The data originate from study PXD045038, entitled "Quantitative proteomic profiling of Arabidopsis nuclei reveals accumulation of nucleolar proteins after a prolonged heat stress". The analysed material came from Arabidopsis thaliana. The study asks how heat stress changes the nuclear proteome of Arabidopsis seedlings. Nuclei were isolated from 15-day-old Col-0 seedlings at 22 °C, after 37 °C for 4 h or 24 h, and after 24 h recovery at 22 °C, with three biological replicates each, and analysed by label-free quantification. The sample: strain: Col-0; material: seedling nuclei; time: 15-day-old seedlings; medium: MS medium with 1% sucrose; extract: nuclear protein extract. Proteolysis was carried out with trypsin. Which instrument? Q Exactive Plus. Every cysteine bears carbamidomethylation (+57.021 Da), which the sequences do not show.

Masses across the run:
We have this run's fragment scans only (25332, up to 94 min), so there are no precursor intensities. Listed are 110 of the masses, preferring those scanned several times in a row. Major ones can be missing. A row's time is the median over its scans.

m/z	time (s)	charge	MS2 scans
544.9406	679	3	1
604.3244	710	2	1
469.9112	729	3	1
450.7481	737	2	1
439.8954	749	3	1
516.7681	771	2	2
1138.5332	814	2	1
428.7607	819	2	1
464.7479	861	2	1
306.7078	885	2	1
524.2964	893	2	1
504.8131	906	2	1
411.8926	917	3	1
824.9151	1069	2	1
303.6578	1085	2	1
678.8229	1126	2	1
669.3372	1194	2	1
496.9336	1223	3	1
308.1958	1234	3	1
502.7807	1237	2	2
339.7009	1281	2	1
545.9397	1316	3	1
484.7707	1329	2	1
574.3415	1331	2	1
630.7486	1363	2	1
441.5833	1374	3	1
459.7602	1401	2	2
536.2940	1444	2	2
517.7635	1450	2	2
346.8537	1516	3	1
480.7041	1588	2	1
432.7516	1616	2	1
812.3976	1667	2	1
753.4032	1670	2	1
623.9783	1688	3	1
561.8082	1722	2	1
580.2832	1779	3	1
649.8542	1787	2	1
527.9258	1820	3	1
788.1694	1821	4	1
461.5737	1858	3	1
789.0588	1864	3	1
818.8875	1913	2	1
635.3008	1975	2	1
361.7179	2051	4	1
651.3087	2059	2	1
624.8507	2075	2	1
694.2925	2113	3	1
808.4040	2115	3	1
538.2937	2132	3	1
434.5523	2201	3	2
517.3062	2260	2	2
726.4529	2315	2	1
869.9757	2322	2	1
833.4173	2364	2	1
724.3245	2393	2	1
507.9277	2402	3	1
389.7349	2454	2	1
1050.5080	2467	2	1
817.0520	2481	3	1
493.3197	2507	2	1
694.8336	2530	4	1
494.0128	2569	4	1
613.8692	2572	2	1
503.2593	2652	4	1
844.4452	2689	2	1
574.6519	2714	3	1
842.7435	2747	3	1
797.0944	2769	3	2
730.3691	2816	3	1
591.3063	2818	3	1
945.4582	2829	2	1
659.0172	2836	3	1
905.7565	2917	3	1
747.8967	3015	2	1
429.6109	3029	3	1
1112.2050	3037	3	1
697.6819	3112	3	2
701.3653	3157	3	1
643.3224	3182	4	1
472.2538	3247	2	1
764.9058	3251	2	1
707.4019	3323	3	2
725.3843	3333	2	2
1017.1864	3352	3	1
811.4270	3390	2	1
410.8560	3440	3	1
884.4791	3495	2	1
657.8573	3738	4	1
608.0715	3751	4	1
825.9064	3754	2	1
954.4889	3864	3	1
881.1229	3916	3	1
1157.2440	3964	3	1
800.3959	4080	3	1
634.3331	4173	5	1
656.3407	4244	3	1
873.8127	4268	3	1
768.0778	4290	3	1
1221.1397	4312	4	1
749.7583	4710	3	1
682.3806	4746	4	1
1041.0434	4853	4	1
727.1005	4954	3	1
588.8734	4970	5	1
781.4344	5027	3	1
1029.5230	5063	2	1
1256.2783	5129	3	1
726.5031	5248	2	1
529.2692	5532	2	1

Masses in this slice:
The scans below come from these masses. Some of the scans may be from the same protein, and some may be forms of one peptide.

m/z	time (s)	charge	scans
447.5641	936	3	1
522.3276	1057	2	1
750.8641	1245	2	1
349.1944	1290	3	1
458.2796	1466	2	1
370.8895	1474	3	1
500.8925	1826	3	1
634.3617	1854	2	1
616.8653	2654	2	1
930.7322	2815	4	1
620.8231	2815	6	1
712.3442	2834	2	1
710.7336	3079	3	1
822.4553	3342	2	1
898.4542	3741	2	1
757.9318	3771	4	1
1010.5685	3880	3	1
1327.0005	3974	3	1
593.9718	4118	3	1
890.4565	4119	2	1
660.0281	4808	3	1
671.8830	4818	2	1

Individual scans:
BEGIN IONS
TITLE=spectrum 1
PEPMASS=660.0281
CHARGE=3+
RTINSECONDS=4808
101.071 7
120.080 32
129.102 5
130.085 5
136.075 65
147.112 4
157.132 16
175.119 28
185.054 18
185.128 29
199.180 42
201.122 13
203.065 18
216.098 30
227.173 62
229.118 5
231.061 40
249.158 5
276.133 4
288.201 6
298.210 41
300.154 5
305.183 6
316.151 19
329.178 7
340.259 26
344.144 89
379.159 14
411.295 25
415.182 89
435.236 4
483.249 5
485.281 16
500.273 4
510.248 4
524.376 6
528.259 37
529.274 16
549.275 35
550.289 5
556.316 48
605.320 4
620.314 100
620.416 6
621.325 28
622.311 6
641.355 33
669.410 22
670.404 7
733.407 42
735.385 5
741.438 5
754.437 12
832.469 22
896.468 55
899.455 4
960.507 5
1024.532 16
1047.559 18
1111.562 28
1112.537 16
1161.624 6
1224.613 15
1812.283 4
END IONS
Top hit: DDIAIILLSQYIANM(+15.99)IR [0.99]
Protein: V-type proton ATPase subunit F (VHA-F, Q9ZQX4)
Peaks accounted for: 620.314 y5, 344.144 b3, 415.182 b4, 136.075 imm Y, 227.173 II internal, 896.468 y7, 556.316 y5-CH4SO, 199.180 II-CO internal, 733.407 y6, 298.210 IAI internal, 231.061 b2, 528.259 b5, 549.275 y4, 641.355 b6, 216.098 SQ internal, 185.128 IA internal, 1111.562 y9, 175.119 y1, 340.259 IIL internal, 411.295 IAII internal, 832.469 y7-CH4SO, 316.151 a3, 203.065 a2, 1047.559 y9-CH4SO, 485.281 y4-CH4SO, 1024.532 y8, 157.132 IA-CO internal, 379.159 SQY internal, 201.122 LS internal, 754.437 b7, 101.071 imm Q, 288.201 y2, 229.118 DI internal, 300.154 DIA internal, 510.248 b5-H2O, 435.236 y3, 500.273 a5

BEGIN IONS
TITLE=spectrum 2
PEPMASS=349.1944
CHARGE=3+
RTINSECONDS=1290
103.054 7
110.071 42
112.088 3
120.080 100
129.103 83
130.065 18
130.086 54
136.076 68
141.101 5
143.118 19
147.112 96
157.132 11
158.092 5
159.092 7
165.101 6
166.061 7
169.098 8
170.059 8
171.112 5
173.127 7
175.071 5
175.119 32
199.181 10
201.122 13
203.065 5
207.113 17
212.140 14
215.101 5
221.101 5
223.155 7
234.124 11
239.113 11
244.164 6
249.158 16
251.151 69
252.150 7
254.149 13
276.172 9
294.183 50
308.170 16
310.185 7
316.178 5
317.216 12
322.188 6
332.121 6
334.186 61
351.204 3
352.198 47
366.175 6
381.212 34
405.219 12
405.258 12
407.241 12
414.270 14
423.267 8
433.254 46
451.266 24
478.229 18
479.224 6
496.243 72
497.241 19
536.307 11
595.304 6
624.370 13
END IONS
Top hit: LHTVVDSFK [0.99]
Protein: PsbP-like protein 1, chloroplastic (PPL1, P82538)
Peaks accounted for: 120.080 imm F, 147.112 y1, 129.103 y1-H2O, 496.243 y4, 251.151 b2, 334.186 b3-H2O, 130.086 y1-NH3, 294.183 y2, 352.198 b3, 433.254 b4-H2O, 110.071 imm H, 381.212 y3, 451.266 b4, 478.229 y4-H2O, 201.122 TV internal, 239.113 HT internal, 276.172 y2-H2O, 173.127 TV-CO internal, 223.155 a2, 595.304 y5, 175.071 DS-CO internal, 203.065 DS internal, 215.101 VD internal

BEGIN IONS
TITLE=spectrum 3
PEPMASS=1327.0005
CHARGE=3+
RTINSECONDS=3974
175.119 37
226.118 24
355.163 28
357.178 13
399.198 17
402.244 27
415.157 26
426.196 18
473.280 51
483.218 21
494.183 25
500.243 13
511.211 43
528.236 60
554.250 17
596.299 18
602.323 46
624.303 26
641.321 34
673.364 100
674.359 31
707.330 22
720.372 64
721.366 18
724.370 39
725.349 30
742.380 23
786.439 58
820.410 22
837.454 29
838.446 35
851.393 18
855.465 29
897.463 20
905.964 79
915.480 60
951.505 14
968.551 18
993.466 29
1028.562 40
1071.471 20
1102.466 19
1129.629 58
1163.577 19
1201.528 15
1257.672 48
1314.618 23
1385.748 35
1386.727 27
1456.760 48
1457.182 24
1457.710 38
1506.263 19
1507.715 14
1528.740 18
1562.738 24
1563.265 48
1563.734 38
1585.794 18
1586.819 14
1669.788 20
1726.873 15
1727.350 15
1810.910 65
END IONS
Top hit: IGNNEITILVNDAEKNSDIDPQEAQQTLEIAEANLR [0.99]
Protein: ATP synthase epsilon chain, chloroplastic (atpE, P09468)
Peaks accounted for: 673.364 y6, 905.964 y16^2, 1810.910 y16, 720.372 y13-NH3^2, 528.236 b5, 915.480 y8, 1129.629 y10, 786.439 y7, 473.280 y4, 1257.672 y11, 1456.760 y13, 602.323 y5, 511.211 b5-NH3, 1028.562 y9, 724.370 b7-H2O, 175.119 y1, 1385.748 y12, 838.446 b8-NH3, 641.321 b6, 725.349 b7-NH3, 855.465 b8, 837.454 b8-H2O, 402.244 y3, 624.303 b6-NH3, 415.157 GNNE internal, 226.118 PQ internal, 1562.738 y28^2, 742.380 b7, 897.463 y8-H2O, 968.551 b9, 426.196 PQEA internal, 1585.794 y14, 399.198 b4, 554.250 PQEAQ internal, 951.505 b9-NH3, 357.178 NEI internal, 500.243 a5

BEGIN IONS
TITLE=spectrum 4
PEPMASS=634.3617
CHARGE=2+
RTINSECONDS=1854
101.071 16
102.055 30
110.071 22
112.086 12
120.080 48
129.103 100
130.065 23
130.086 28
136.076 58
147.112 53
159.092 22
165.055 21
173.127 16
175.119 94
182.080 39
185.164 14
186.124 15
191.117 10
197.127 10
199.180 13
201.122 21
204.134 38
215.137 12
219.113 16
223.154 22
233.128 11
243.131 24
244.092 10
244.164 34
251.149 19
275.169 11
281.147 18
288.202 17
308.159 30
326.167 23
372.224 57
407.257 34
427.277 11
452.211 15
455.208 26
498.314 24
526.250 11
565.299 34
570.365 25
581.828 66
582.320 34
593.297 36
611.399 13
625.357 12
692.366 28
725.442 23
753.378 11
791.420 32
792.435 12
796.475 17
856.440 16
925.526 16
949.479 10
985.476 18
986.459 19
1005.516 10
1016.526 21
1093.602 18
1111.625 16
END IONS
Top hit: (-17.03)-QTIEANLALRR [0.99]
Protein: ATP synthase epsilon chain, chloroplastic (atpE, P09468)
Peaks accounted for: 175.119 y1, 407.257 y7^2, 308.159 b3-H2O, 102.055 imm E, 498.314 y4-NH3, 725.442 y6-NH3, 326.167 b3, 1093.602 b10, 796.475 y7-NH3, 925.526 y8-NH3, 101.071 imm Q, 611.399 y5-NH3, 625.357 p-H2O^2, 112.086 imm R-NH3, 526.250 b5, 427.277 y3-NH3, 753.378 b7

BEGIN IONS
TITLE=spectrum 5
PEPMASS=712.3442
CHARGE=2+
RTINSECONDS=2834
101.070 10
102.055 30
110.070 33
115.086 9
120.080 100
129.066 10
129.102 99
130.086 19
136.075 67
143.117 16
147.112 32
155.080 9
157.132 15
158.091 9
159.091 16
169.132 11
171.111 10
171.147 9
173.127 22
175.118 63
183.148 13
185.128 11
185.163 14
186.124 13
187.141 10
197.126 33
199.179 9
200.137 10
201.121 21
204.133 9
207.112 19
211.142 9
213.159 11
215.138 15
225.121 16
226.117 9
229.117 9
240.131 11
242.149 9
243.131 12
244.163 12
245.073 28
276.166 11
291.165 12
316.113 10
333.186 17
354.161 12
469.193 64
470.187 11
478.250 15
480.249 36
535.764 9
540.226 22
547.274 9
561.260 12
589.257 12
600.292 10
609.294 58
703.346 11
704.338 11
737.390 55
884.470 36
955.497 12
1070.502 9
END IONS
Top hit: (-17.03)-QIEDAFKEFSAR [0.99]
Protein: V-type proton ATPase subunit F (VHA-F, Q9ZQX4)
Peaks accounted for: 120.080 imm F, 469.193 b4, 175.118 y1, 609.294 y5, 737.390 y6, 884.470 y7, 480.249 y4, 197.126 a2, 102.055 imm E, 245.073 ED internal, 540.226 b5, 207.112 b2-H2O, 333.186 y3, 225.121 b2, 478.250 y8^2, 215.138 IE-CO internal, 354.161 b3, 955.497 y8, 243.131 IE internal, 276.166 FK internal, 703.346 p-H2O^2, 101.070 imm Q, 600.292 y10^2, 316.113 EDA internal, 535.764 y9^2, 1070.502 y9, 158.091 y1-NH3

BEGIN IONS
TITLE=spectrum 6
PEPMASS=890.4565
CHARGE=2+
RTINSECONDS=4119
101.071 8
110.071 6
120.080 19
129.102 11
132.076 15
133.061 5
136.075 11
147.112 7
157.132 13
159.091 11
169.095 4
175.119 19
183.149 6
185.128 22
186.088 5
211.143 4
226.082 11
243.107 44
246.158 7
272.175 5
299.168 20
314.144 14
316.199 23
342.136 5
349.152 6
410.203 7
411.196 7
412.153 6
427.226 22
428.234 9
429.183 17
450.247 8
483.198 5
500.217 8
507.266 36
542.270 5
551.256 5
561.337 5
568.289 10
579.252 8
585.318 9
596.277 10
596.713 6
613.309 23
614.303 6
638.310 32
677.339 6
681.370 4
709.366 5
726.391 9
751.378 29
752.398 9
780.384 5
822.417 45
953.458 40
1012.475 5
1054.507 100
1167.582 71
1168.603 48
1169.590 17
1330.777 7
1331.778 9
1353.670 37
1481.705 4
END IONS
Top hit: LANQWLTMALMGGFAR [0.99]
Protein: ATP synthase epsilon chain, chloroplastic (atpE, P09468)
Peaks accounted for: 1054.507 y10, 1167.582 y11, 822.417 y8, 243.107 NQ internal, 953.458 y9, 1353.670 y12, 507.266 y5, 638.310 y6, 751.378 y7, 613.309 b5, 185.128 b2, 427.226 b4, 299.168 b3, 175.119 y1, 120.080 imm F, 429.183 NQW internal, 314.144 ANQ internal, 157.132 a2, 159.091 imm W, 596.277 b5-NH3, 726.391 b6, 101.071 imm Q, 450.247 y4, 410.203 b4-NH3, 246.158 y2, 677.339 y12^2, 709.366 b6-NH3, 1012.475 b9-NH3, 186.088 AN internal, 542.270 NQWL internal, 1481.705 y13

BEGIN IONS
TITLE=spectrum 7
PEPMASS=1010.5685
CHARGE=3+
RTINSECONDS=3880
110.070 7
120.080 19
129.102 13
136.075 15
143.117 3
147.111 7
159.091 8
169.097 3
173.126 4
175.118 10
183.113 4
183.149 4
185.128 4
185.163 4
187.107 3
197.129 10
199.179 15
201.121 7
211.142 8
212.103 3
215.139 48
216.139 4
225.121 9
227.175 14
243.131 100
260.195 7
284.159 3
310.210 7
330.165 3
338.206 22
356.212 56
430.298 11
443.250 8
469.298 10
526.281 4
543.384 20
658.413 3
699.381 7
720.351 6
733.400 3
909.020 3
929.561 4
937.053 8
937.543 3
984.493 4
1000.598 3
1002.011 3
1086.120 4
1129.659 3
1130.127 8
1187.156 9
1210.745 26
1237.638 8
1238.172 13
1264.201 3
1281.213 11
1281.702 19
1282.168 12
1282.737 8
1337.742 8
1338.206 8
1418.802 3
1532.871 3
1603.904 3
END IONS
Top hit: EIILSTN(+0.98)SGQIGVLANHAPIATAVDIGILK [0.80]
Protein: ATP synthase epsilon chain, chloroplastic (atpE, P09468), if the peptide is right
Peaks accounted for: 243.131 b2, 356.212 b3, 215.139 a2, 1210.745 y12, 338.206 b3-H2O, 543.384 y5, 199.179 II-CO internal, 227.175 II internal, 129.102 y1-H2O, 430.298 y4, 1281.213 y26^2, 469.298 b4, 225.121 b2-H2O, 1187.156 y24^2, 1337.742 y27^2, 211.142 PI internal, 937.053 y19^2, 201.121 LS internal, 147.111 y1, 110.070 imm H, 260.195 y2, 183.149 PI-CO internal, 1086.120 y22^2, 173.126 LS-CO internal, 183.113 LS-H2O internal, 929.561 y9, 185.128 LA internal, 658.413 y6, 1000.598 y10, 1603.904 y16, 1129.659 y23^2, 169.097 AP internal, 1418.802 y14, 1532.871 y15

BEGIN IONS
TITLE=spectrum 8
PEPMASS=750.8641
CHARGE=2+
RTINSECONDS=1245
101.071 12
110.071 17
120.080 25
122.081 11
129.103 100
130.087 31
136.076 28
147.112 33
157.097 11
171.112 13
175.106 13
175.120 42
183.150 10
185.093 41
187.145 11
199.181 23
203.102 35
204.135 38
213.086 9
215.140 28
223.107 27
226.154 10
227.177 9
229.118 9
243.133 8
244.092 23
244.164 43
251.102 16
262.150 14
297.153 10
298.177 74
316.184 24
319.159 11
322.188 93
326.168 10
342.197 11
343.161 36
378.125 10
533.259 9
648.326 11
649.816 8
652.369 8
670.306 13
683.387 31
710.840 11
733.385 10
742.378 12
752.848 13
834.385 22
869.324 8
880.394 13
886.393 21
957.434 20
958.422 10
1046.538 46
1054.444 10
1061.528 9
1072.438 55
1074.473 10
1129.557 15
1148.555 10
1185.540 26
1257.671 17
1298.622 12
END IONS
Top hit: TTLIDASEHDVDGK [0.99]
Protein: PsbP-like protein 1, chloroplastic (PPL1, P82538)
Peaks accounted for: 129.103 y1-H2O, 298.177 b3-H2O, 1072.438 y10, 185.093 b2-H2O, 204.135 y2, 203.102 b2, 147.112 y1, 130.087 y1-NH3, 1185.540 y11, 316.184 b3, 886.393 y8, 957.434 y9, 110.071 imm H, 175.106 a2, 670.306 y6, 1298.622 y12, 319.159 y3, 1054.444 y10-H2O, 533.259 y5, 649.816 y12^2

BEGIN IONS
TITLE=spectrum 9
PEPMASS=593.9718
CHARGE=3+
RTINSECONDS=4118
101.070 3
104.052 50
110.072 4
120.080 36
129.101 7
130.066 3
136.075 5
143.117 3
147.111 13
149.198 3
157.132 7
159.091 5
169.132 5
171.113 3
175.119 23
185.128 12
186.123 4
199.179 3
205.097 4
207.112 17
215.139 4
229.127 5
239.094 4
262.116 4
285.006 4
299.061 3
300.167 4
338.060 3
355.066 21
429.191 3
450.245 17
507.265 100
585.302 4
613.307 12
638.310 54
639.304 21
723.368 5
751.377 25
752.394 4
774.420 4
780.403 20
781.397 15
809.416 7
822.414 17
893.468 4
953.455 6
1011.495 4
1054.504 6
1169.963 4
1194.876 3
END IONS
The same neutral mass as scan 6, at another charge and at about the same time. The peaks in common include scan 6's b5, y1, y4, y5, y6, y8, y9 and y10.
Top hit: LANQWLTMALMGGFAR [0.99]
Protein: ATP synthase epsilon chain, chloroplastic (atpE, P09468)
Peaks accounted for: 507.265 y5, 638.310 y6, 104.052 imm M, 120.080 imm F, 175.119 y1, 822.414 y8, 450.245 y4, 185.128 b2, 613.307 b5, 157.132 a2, 809.416 b7-H2O, 953.455 y9, 1054.504 y10, 229.127 y2-NH3, 159.091 imm W, 1011.495 b9-H2O, 215.139 LT internal, 205.097 GF internal, 262.116 GGF internal, 300.167 WL internal, 101.070 imm Q

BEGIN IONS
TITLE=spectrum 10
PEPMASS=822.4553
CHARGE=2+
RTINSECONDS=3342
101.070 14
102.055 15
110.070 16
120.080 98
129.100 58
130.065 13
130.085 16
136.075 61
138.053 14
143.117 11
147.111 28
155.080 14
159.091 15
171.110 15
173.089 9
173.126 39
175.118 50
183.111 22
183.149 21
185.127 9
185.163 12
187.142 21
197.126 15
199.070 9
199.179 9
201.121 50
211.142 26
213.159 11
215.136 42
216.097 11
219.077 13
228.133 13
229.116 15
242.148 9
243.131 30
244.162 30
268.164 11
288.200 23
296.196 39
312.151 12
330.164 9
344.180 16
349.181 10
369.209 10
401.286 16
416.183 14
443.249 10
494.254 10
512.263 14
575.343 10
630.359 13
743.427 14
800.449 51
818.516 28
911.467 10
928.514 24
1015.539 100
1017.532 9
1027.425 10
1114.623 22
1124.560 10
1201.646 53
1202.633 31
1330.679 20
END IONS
Top hit: VTLESVSQGLNDLIR [0.99]
Protein: Protein SIEVE ELEMENT OCCLUSION B (SEOB, Q9SS87)
Peaks accounted for: 1015.539 y9, 1201.646 y11, 800.449 y7, 175.118 y1, 201.121 b2, 173.126 a2, 296.196 b3-H2O, 928.514 y8, 288.200 y2, 183.111 b2-H2O, 1114.623 y10, 1330.679 y12, 401.286 y3, 344.180 TLE internal, 102.055 imm E, 512.263 b5-H2O, 743.427 y6, 101.070 imm Q, 630.359 y5, 312.151 LES-H2O internal, 443.249 b4, 330.164 LES internal

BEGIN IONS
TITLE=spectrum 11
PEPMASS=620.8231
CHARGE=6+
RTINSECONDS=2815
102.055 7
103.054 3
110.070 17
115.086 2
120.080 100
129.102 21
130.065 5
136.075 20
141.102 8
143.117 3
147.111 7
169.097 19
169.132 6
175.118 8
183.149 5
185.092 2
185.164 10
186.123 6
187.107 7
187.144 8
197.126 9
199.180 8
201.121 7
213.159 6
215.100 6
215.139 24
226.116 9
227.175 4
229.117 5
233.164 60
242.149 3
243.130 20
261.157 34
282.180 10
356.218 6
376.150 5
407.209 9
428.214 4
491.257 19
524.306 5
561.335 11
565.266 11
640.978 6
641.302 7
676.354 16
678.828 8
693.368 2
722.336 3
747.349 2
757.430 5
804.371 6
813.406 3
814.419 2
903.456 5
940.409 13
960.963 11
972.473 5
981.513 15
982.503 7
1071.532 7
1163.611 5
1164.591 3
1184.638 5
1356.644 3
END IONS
Top hit: FLVDSYNKPVPAILEIPSKDHPYDPAHDSVLSR [0.90]
Protein: V-type proton ATPase subunit F (VHA-F, Q9ZQX4)
Peaks accounted for: 120.080 imm F, 233.164 a2, 261.157 b2, 215.139 LE-CO internal, 243.130 LE internal, 136.075 imm Y, 491.257 y9^2, 169.097 PA internal, 110.070 imm H, 676.354 y6, 981.513 y9, 960.963 y17^2, 561.335 y5, 565.266 PSKDH internal, 185.164 LV-CO internal, 282.180 PAI internal, 407.209 y7^2, 197.126 PV internal, 141.102 PA-CO internal, 199.180 IL-CO internal, 678.828 y12^2, 175.118 y1, 187.107 SV internal, 102.055 imm E, 201.121 LS internal, 169.132 PV-CO internal, 356.218 ILE internal, 640.978 y17^3, 215.100 VD internal, 213.159 LV internal, 524.306 PAILE internal, 1163.611 b10, 376.150 PYD internal, 428.214 PSKD internal, 227.175 IL internal, 813.406 y7, 1356.644 y12, 747.349 y13^2, 185.092 PS internal

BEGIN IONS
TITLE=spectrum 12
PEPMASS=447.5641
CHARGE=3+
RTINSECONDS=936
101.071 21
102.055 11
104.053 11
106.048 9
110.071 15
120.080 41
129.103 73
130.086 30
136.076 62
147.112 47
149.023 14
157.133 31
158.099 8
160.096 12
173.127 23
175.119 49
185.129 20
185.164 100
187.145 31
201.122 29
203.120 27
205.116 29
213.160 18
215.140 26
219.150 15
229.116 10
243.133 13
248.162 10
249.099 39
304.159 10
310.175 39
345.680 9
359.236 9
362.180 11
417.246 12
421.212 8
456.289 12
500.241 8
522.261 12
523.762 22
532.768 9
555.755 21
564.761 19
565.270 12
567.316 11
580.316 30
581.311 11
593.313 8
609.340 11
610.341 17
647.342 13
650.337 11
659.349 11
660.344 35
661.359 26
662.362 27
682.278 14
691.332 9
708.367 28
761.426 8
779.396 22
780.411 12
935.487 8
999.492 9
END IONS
Top hit: VIEGDLM(+15.99)KEYK [0.98]
Protein: MLP-like protein 34 (MLP34, Q9SSK7) (or a close relative)
Peaks accounted for: 185.164 a2, 129.103 y1-H2O, 136.076 imm Y, 147.112 y1, 310.175 y2, 130.086 y1-NH3, 555.755 y9-H2O^2, 564.761 y9^2, 213.160 b2, 104.053 imm M, 567.316 y4, 102.055 imm E, 999.492 y8, 532.768 y9-CH4SO^2, 500.241 y8^2, 421.212 y3-H2O

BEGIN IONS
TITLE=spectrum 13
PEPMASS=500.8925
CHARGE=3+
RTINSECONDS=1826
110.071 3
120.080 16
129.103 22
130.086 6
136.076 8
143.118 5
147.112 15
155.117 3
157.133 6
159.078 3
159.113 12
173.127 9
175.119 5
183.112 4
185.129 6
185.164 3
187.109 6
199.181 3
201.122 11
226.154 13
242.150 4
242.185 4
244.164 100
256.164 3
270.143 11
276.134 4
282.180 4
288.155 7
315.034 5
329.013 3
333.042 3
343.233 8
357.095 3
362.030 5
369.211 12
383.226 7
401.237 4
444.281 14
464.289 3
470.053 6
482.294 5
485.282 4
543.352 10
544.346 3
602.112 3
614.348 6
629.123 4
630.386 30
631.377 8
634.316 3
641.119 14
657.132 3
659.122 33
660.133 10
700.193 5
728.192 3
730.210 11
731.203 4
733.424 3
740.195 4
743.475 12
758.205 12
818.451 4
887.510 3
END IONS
Top hit: unassigned

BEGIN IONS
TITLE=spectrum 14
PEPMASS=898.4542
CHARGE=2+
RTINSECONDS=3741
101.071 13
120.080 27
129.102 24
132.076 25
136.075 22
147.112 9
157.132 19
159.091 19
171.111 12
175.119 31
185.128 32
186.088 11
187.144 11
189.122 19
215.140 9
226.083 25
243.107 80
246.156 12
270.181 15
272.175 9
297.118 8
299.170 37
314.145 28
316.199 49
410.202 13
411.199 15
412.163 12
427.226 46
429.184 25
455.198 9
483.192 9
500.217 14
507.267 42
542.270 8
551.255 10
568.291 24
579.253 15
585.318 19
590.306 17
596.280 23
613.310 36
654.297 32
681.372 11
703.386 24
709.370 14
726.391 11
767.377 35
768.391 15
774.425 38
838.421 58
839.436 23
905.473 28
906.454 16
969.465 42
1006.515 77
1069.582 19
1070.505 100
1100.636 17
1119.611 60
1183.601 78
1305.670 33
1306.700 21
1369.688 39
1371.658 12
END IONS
Against scan 6, this peptide measures about 16.00 Da heavier. Shared peaks include that scan's b2, b3, b4, b5, b6, y1, y2 and y5. Moved by the same mass: scan 6's y6 to 654.297, y7 to 767.377, y8 to 838.421, y9 to 969.465, y10 to 1070.505.
Top hit: LANQWLTMALM(+15.99)GGFAR [0.99]
Protein: ATP synthase epsilon chain, chloroplastic (atpE, P09468)
Peaks accounted for: 1070.505 y10, 243.107 NQ internal, 1183.601 y11, 1006.515 y10-CH4SO, 838.421 y8, 427.226 b4, 507.267 y5, 969.465 y9, 1369.688 y12, 774.425 y8-CH4SO, 299.170 b3, 613.310 b5, 767.377 y7, 1305.670 y12-CH4SO, 654.297 y6, 185.128 b2, 175.119 y1, 314.145 ANQ internal, 120.080 imm F, 703.386 y7-CH4SO, 596.280 b5-NH3, 159.091 imm W, 157.132 a2, 590.306 y6-CH4SO, 411.199 y8-NH3^2, 709.370 b6-NH3, 101.071 imm Q, 410.202 b4-NH3, 246.156 y2, 187.144 LT-CO internal, 726.391 b6, 186.088 AN internal, 215.140 LT internal, 542.270 NQWL internal

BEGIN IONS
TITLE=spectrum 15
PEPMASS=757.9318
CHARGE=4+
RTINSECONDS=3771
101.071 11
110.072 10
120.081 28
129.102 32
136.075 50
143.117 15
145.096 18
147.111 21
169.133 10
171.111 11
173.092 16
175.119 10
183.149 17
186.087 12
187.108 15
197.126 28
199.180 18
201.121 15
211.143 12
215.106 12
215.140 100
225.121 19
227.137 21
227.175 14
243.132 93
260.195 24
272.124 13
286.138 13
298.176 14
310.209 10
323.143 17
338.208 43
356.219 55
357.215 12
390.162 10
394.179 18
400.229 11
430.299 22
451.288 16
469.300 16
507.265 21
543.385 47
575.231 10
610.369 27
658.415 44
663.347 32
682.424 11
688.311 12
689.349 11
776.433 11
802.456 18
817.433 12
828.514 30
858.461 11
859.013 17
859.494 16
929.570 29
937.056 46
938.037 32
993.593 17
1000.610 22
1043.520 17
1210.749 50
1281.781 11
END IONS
Top hit: EIILSTNSGQIGVLANHAPIATAVDIGILK [0.99]
Protein: ATP synthase epsilon chain, chloroplastic (atpE, P09468)
Peaks accounted for: 215.140 a2, 243.132 b2, 356.219 b3, 1210.749 y12, 543.385 y5, 937.056 y19^2, 658.415 y6, 338.208 b3-H2O, 129.102 y1-H2O, 828.514 y8, 929.570 y9, 260.195 y2, 430.299 y4, 1000.610 y10, 147.111 y1, 225.121 b2-H2O, 802.456 y16^2, 199.180 II-CO internal, 145.096 AT-CO internal, 993.593 y20^2, 1043.520 b10, 183.149 PI-CO internal, 859.013 y17^2, 173.092 AT internal, 451.288 b4-H2O, 469.300 b4, 143.117 IG-CO internal, 227.175 II internal, 286.138 AVD internal, 357.215 IATA internal, 211.143 PI internal, 186.087 GQ internal, 101.071 imm Q, 1281.781 y13, 858.461 b8, 171.111 IG internal, 110.072 imm H, 390.162 STNS internal

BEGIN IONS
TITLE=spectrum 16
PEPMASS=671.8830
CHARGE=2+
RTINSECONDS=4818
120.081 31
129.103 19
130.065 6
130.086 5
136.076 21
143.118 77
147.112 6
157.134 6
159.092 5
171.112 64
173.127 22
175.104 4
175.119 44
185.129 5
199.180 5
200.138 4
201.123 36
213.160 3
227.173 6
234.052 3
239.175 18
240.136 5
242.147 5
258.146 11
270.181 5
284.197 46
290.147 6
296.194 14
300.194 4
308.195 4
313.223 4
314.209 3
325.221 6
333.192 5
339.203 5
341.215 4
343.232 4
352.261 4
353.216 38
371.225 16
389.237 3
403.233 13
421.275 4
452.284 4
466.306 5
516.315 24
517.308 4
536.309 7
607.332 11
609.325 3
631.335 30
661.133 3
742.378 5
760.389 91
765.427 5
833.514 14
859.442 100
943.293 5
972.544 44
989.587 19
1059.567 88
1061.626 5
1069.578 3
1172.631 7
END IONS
Top hit: GLLSLVEDILDR [0.99]
Protein: Protein SIEVE ELEMENT OCCLUSION B (SEOB, Q9SS87)
Peaks accounted for: 859.442 y7, 760.389 y6, 1059.567 y9, 143.118 a2, 171.112 b2, 284.197 b3, 175.119 y1, 972.544 y8, 353.216 b4-H2O, 201.123 LS internal, 631.335 y5, 516.315 y4, 173.127 LS-CO internal, 371.225 b4, 403.233 y3, 1172.631 y10, 290.147 y2, 227.173 LL internal, 466.306 b5-H2O, 199.180 LL-CO internal, 742.378 y6-H2O, 343.232 a4, 300.194 SLV internal, 314.209 LLS internal, 213.160 LV internal

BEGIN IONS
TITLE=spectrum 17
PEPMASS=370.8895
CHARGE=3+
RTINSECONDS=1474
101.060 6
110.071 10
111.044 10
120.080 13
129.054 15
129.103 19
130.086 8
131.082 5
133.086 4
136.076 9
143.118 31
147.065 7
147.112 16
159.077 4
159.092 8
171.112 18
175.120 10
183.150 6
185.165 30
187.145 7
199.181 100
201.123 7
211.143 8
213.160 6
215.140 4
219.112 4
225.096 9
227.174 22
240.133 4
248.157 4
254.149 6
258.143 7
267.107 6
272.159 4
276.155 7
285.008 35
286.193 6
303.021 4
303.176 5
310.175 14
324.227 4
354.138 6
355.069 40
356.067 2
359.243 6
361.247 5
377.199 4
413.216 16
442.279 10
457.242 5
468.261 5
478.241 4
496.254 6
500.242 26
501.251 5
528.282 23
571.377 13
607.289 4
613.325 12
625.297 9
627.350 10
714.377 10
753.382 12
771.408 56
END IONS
Top hit: LLIGTLSHEK [0.99]
Protein: Histone deacetylase HDT3 (HDT3, Q9LZR5)
Peaks accounted for: 199.181 a2, 771.408 y7, 500.242 y4, 227.174 b2, 129.103 y1-H2O, 147.112 y1, 413.216 y3, 613.325 y5, 753.382 y7-H2O, 110.071 imm H, 714.377 y6, 130.086 y1-NH3, 258.143 y2-H2O, 276.155 y2, 354.138 SHE internal, 254.149 IGT-H2O internal, 272.159 IGT internal, 377.199 y7-H2O^2

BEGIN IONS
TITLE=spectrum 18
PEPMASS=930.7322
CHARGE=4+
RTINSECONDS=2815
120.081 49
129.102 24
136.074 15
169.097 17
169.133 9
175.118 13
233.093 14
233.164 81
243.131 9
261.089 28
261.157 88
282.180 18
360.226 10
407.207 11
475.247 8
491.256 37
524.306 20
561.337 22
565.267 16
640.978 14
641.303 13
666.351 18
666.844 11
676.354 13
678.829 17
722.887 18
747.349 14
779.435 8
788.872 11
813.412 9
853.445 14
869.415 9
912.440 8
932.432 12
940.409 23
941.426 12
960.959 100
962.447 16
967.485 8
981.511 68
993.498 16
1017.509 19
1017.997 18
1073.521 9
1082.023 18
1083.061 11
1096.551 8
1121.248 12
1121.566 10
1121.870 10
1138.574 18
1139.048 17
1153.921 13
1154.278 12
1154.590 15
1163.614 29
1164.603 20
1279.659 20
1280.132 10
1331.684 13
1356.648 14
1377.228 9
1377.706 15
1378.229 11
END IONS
Same neutral mass as scan 11, at another charge and at about the same time. Recurring here: scan 11's y7^2, y9, y9^2, y12, y12^2, y13^2, y17^2 and y17^3.
Top hit: FLVDSYNKPVPAILEIPSKDHPYDPAHDSVLSR [0.99]
Protein: V-type proton ATPase subunit F (VHA-F, Q9ZQX4)
Peaks accounted for: 960.959 y17^2, 261.157 b2, 233.164 a2, 981.511 y9, 120.081 imm F, 491.256 y9^2, 1163.614 b10, 561.337 y5, 524.306 PAILE internal, 1017.509 y18^2, 666.351 b12^2, 722.887 b13^2, 1082.023 y19^2, 282.180 PAI internal, 1138.574 y20^2, 169.097 PA internal, 678.829 y12^2, 565.267 PSKDH internal, 136.074 imm Y, 640.978 y17^3, 747.349 y13^2, 1356.648 y12, 175.118 y1, 676.354 y6, 1331.684 b12, 1153.921 y31^3, 407.207 y7^2, 360.226 b3, 1377.228 y25^2, 243.131 LE internal, 1073.521 y19-NH3^2, 813.412 y7, 475.247 b4, 1096.551 y10, 912.440 y16^2, 967.485 b8, 779.435 b14^2

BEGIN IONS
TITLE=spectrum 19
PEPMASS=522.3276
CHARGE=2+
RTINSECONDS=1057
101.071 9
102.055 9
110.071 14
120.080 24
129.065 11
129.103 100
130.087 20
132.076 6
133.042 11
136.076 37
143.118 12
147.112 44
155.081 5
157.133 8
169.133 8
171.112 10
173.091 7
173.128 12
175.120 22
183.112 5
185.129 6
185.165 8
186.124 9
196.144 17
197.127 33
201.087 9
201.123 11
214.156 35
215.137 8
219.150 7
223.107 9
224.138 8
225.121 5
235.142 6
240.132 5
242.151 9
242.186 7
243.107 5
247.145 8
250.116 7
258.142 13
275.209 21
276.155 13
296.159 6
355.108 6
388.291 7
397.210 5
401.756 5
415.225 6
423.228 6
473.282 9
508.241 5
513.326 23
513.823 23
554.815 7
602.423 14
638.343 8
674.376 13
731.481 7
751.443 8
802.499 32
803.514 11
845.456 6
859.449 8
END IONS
Top hit: QIAETLIKK [0.98]
Protein: PsbP-like protein 1, chloroplastic (PPL1, P82538)
Peaks accounted for: 129.103 y1-H2O, 147.112 y1, 214.156 a2, 802.499 y7, 513.823 p-NH3^2, 513.326 p-H2O^2, 275.209 y2, 130.087 y1-NH3, 602.423 y5, 242.151 b2, 101.071 a1, 102.055 imm E, 751.443 b7-H2O, 638.343 b6-H2O, 224.138 b2-H2O, 388.291 y3, 296.159 b3-NH3, 401.756 y7^2, 225.121 b2-NH3

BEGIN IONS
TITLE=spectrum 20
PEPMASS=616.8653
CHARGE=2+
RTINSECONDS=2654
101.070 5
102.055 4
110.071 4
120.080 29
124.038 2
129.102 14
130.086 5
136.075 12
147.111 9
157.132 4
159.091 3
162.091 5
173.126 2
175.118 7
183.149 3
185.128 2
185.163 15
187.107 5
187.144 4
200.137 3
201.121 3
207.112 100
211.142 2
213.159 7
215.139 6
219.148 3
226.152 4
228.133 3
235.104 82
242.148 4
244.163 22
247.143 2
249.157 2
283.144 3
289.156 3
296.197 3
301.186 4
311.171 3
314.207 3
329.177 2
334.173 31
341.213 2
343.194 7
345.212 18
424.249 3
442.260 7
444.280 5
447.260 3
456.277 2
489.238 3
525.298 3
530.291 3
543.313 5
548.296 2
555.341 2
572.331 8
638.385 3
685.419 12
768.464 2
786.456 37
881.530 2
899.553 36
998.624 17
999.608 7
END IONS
Top hit: SFVITIQVTPK [0.99]
Protein: MLP-like protein 34 (MLP34, Q9SSK7) (or a close relative)
Peaks accounted for: 207.112 a2, 235.104 b2, 786.456 y7, 899.553 y8, 334.173 b3, 120.080 imm F, 244.163 y2, 345.212 y3, 998.624 y9, 185.163 VI-CO internal, 129.102 y1-H2O, 685.419 y6, 147.111 y1, 572.331 y5, 343.194 TIQ internal, 213.159 VI internal, 442.260 TIQV internal, 215.139 IT internal, 444.280 y4, 130.086 y1-NH3, 101.070 imm Q, 242.148 IQ internal, 187.144 IT-CO internal, 226.152 y2-H2O, 228.133 QV internal, 530.291 b5-H2O, 201.121 VT internal, 219.148 FV-CO internal, 296.197 VIT-H2O internal, 200.137 QV-CO internal, 314.207 VIT internal, 447.260 b4, 456.277 ITIQ internal, 173.126 VT-CO internal, 881.530 y8-H2O, 247.143 FV internal, 548.296 b5, 768.464 y7-H2O

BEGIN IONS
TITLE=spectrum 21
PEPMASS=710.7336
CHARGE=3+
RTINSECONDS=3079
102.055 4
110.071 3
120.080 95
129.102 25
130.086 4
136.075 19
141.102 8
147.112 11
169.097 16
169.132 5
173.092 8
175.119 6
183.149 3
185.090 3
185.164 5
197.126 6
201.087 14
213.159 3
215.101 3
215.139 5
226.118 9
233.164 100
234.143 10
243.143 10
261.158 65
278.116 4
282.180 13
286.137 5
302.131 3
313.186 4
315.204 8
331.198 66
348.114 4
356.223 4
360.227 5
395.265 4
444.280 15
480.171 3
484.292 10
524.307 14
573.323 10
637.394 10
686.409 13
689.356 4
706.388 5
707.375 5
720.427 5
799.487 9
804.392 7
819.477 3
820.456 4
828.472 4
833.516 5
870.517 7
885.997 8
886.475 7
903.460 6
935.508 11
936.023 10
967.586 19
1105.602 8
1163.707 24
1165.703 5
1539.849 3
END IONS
Top hit: FLVDSYNKPVPAILEIPSK [0.99]
Protein: V-type proton ATPase subunit F (VHA-F, Q9ZQX4)
Peaks accounted for: 233.164 a2, 120.080 imm F, 331.198 y3, 261.158 b2, 129.102 y1-H2O, 1163.707 y11, 967.586 y9, 136.075 imm Y, 169.097 PA internal, 444.280 y4, 524.307 PAILE internal, 686.409 y6, 282.180 PAI internal, 935.508 y17^2, 147.112 y1, 637.394 y12-H2O^2, 234.143 y2, 243.143 NK internal, 573.323 y5, 484.292 y9^2, 799.487 y7, 885.997 y16^2, 141.102 PA-CO internal, 870.517 y8, 197.126 PV internal, 185.164 LV-CO internal, 360.227 b3, 169.132 PV-CO internal, 395.265 PAIL internal, 828.472 y15^2, 313.186 y3-H2O, 102.055 imm E, 130.086 y1-NH3, 302.131 VDS internal, 1539.849 b14-H2O, 480.171 DSYN internal, 215.101 VD internal, 819.477 y15-H2O^2, 213.159 LV internal, 185.090 PS internal

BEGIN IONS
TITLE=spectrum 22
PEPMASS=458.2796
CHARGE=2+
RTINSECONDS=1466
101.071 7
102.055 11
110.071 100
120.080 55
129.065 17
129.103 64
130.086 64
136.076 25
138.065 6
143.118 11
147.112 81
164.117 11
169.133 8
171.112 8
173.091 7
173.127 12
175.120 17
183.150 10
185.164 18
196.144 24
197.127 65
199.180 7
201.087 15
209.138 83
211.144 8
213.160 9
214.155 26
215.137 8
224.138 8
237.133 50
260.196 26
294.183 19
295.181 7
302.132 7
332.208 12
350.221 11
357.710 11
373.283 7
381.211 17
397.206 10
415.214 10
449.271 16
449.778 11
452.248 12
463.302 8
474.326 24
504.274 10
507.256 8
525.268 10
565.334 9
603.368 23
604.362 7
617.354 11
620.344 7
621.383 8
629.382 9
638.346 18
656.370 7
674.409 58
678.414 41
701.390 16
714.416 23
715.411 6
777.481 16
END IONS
Compared with scan 19, this peptide measures about 128.10 Da lighter. Shared peaks include that scan's y1. Moved by the same mass: that scan's y3 to 260.196 (y2 here), y5 to 474.326 (y4 here), y7 to 674.409 (y6 here).
Top hit: QIAETLIK [0.99]
Protein: PsbP-like protein 1, chloroplastic (PPL1, P82538)
Peaks accounted for: 147.112 y1, 129.103 y1-H2O, 130.086 y1-NH3, 674.409 y6, 260.196 y2, 214.155 a2, 474.326 y4, 603.368 y5, 638.346 b6-H2O, 449.271 p-H2O^2, 102.055 imm E, 525.268 b5-H2O, 415.214 IAET internal, 224.138 b2-H2O, 302.132 AET internal, 373.283 y3, 295.181 b3-H2O, 101.071 a1

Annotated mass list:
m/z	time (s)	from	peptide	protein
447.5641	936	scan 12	VIEGDLM(+15.99)KEYK	MLP34 (or a close relative)
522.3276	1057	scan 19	QIAETLIKK	PPL1
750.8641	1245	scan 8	TTLIDASEHDVDGK	PPL1
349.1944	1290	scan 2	LHTVVDSFK	PPL1
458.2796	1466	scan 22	QIAETLIK	PPL1
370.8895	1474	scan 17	LLIGTLSHEK	HDT3
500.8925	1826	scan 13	no label	-
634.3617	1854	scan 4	(-17.03)-QTIEANLALRR	atpE
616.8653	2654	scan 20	SFVITIQVTPK	MLP34 (or a close relative)
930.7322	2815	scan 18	FLVDSYNKPVPAILEIPSKDHPYDPAHDSVLSR	VHA-F
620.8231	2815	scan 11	FLVDSYNKPVPAILEIPSKDHPYDPAHDSVLSR	VHA-F
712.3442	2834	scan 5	(-17.03)-QIEDAFKEFSAR	VHA-F
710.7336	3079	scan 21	FLVDSYNKPVPAILEIPSK	VHA-F
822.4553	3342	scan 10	VTLESVSQGLNDLIR	SEOB
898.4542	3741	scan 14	LANQWLTMALM(+15.99)GGFAR	atpE
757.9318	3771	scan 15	EIILSTNSGQIGVLANHAPIATAVDIGILK	atpE
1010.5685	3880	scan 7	EIILSTN(+0.98)SGQIGVLANHAPIATAVDIGILK (uncertain)	atpE, if the peptide is right
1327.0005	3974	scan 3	IGNNEITILVNDAEKNSDIDPQEAQQTLEIAEANLR	atpE
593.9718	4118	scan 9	LANQWLTMALMGGFAR	atpE
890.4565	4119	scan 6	LANQWLTMALMGGFAR	atpE
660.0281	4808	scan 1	DDIAIILLSQYIANM(+15.99)IR	VHA-F
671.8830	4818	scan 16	GLLSLVEDILDR	SEOB

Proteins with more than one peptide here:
- Scans 1, 5, 11, 18 and 21: 4 peptides of V-type proton ATPase subunit F (VHA-F, Q9ZQX4). These scans cover residues 54-115 of its 128 residues.
- Scans 2, 8, 19 and 22: 4 peptides of PsbP-like protein 1, chloroplastic (PPL1, P82538). These scans cover residues 141-149, 158-171 and 219-227 of its 230 residues.
- Scans 3, 4, 6, 9, 14 and 15: 4 peptides of ATP synthase epsilon chain, chloroplastic (atpE, P09468). These scans cover residues 21-50, 53-104 and 111-121 of its 132 residues. Scan 7 may belong here too.
- Scans 10 and 16: 2 peptides of Protein SIEVE ELEMENT OCCLUSION B (SEOB, Q9SS87). These scans cover residues 62-73 and 189-203 of its 740 residues.
- Scans 12 and 20: 2 peptides of MLP-like protein 34 (MLP34, Q9SSK7). These scans cover residues 93-103 and 260-270 of its 316 residues. Each could also come from a close relative.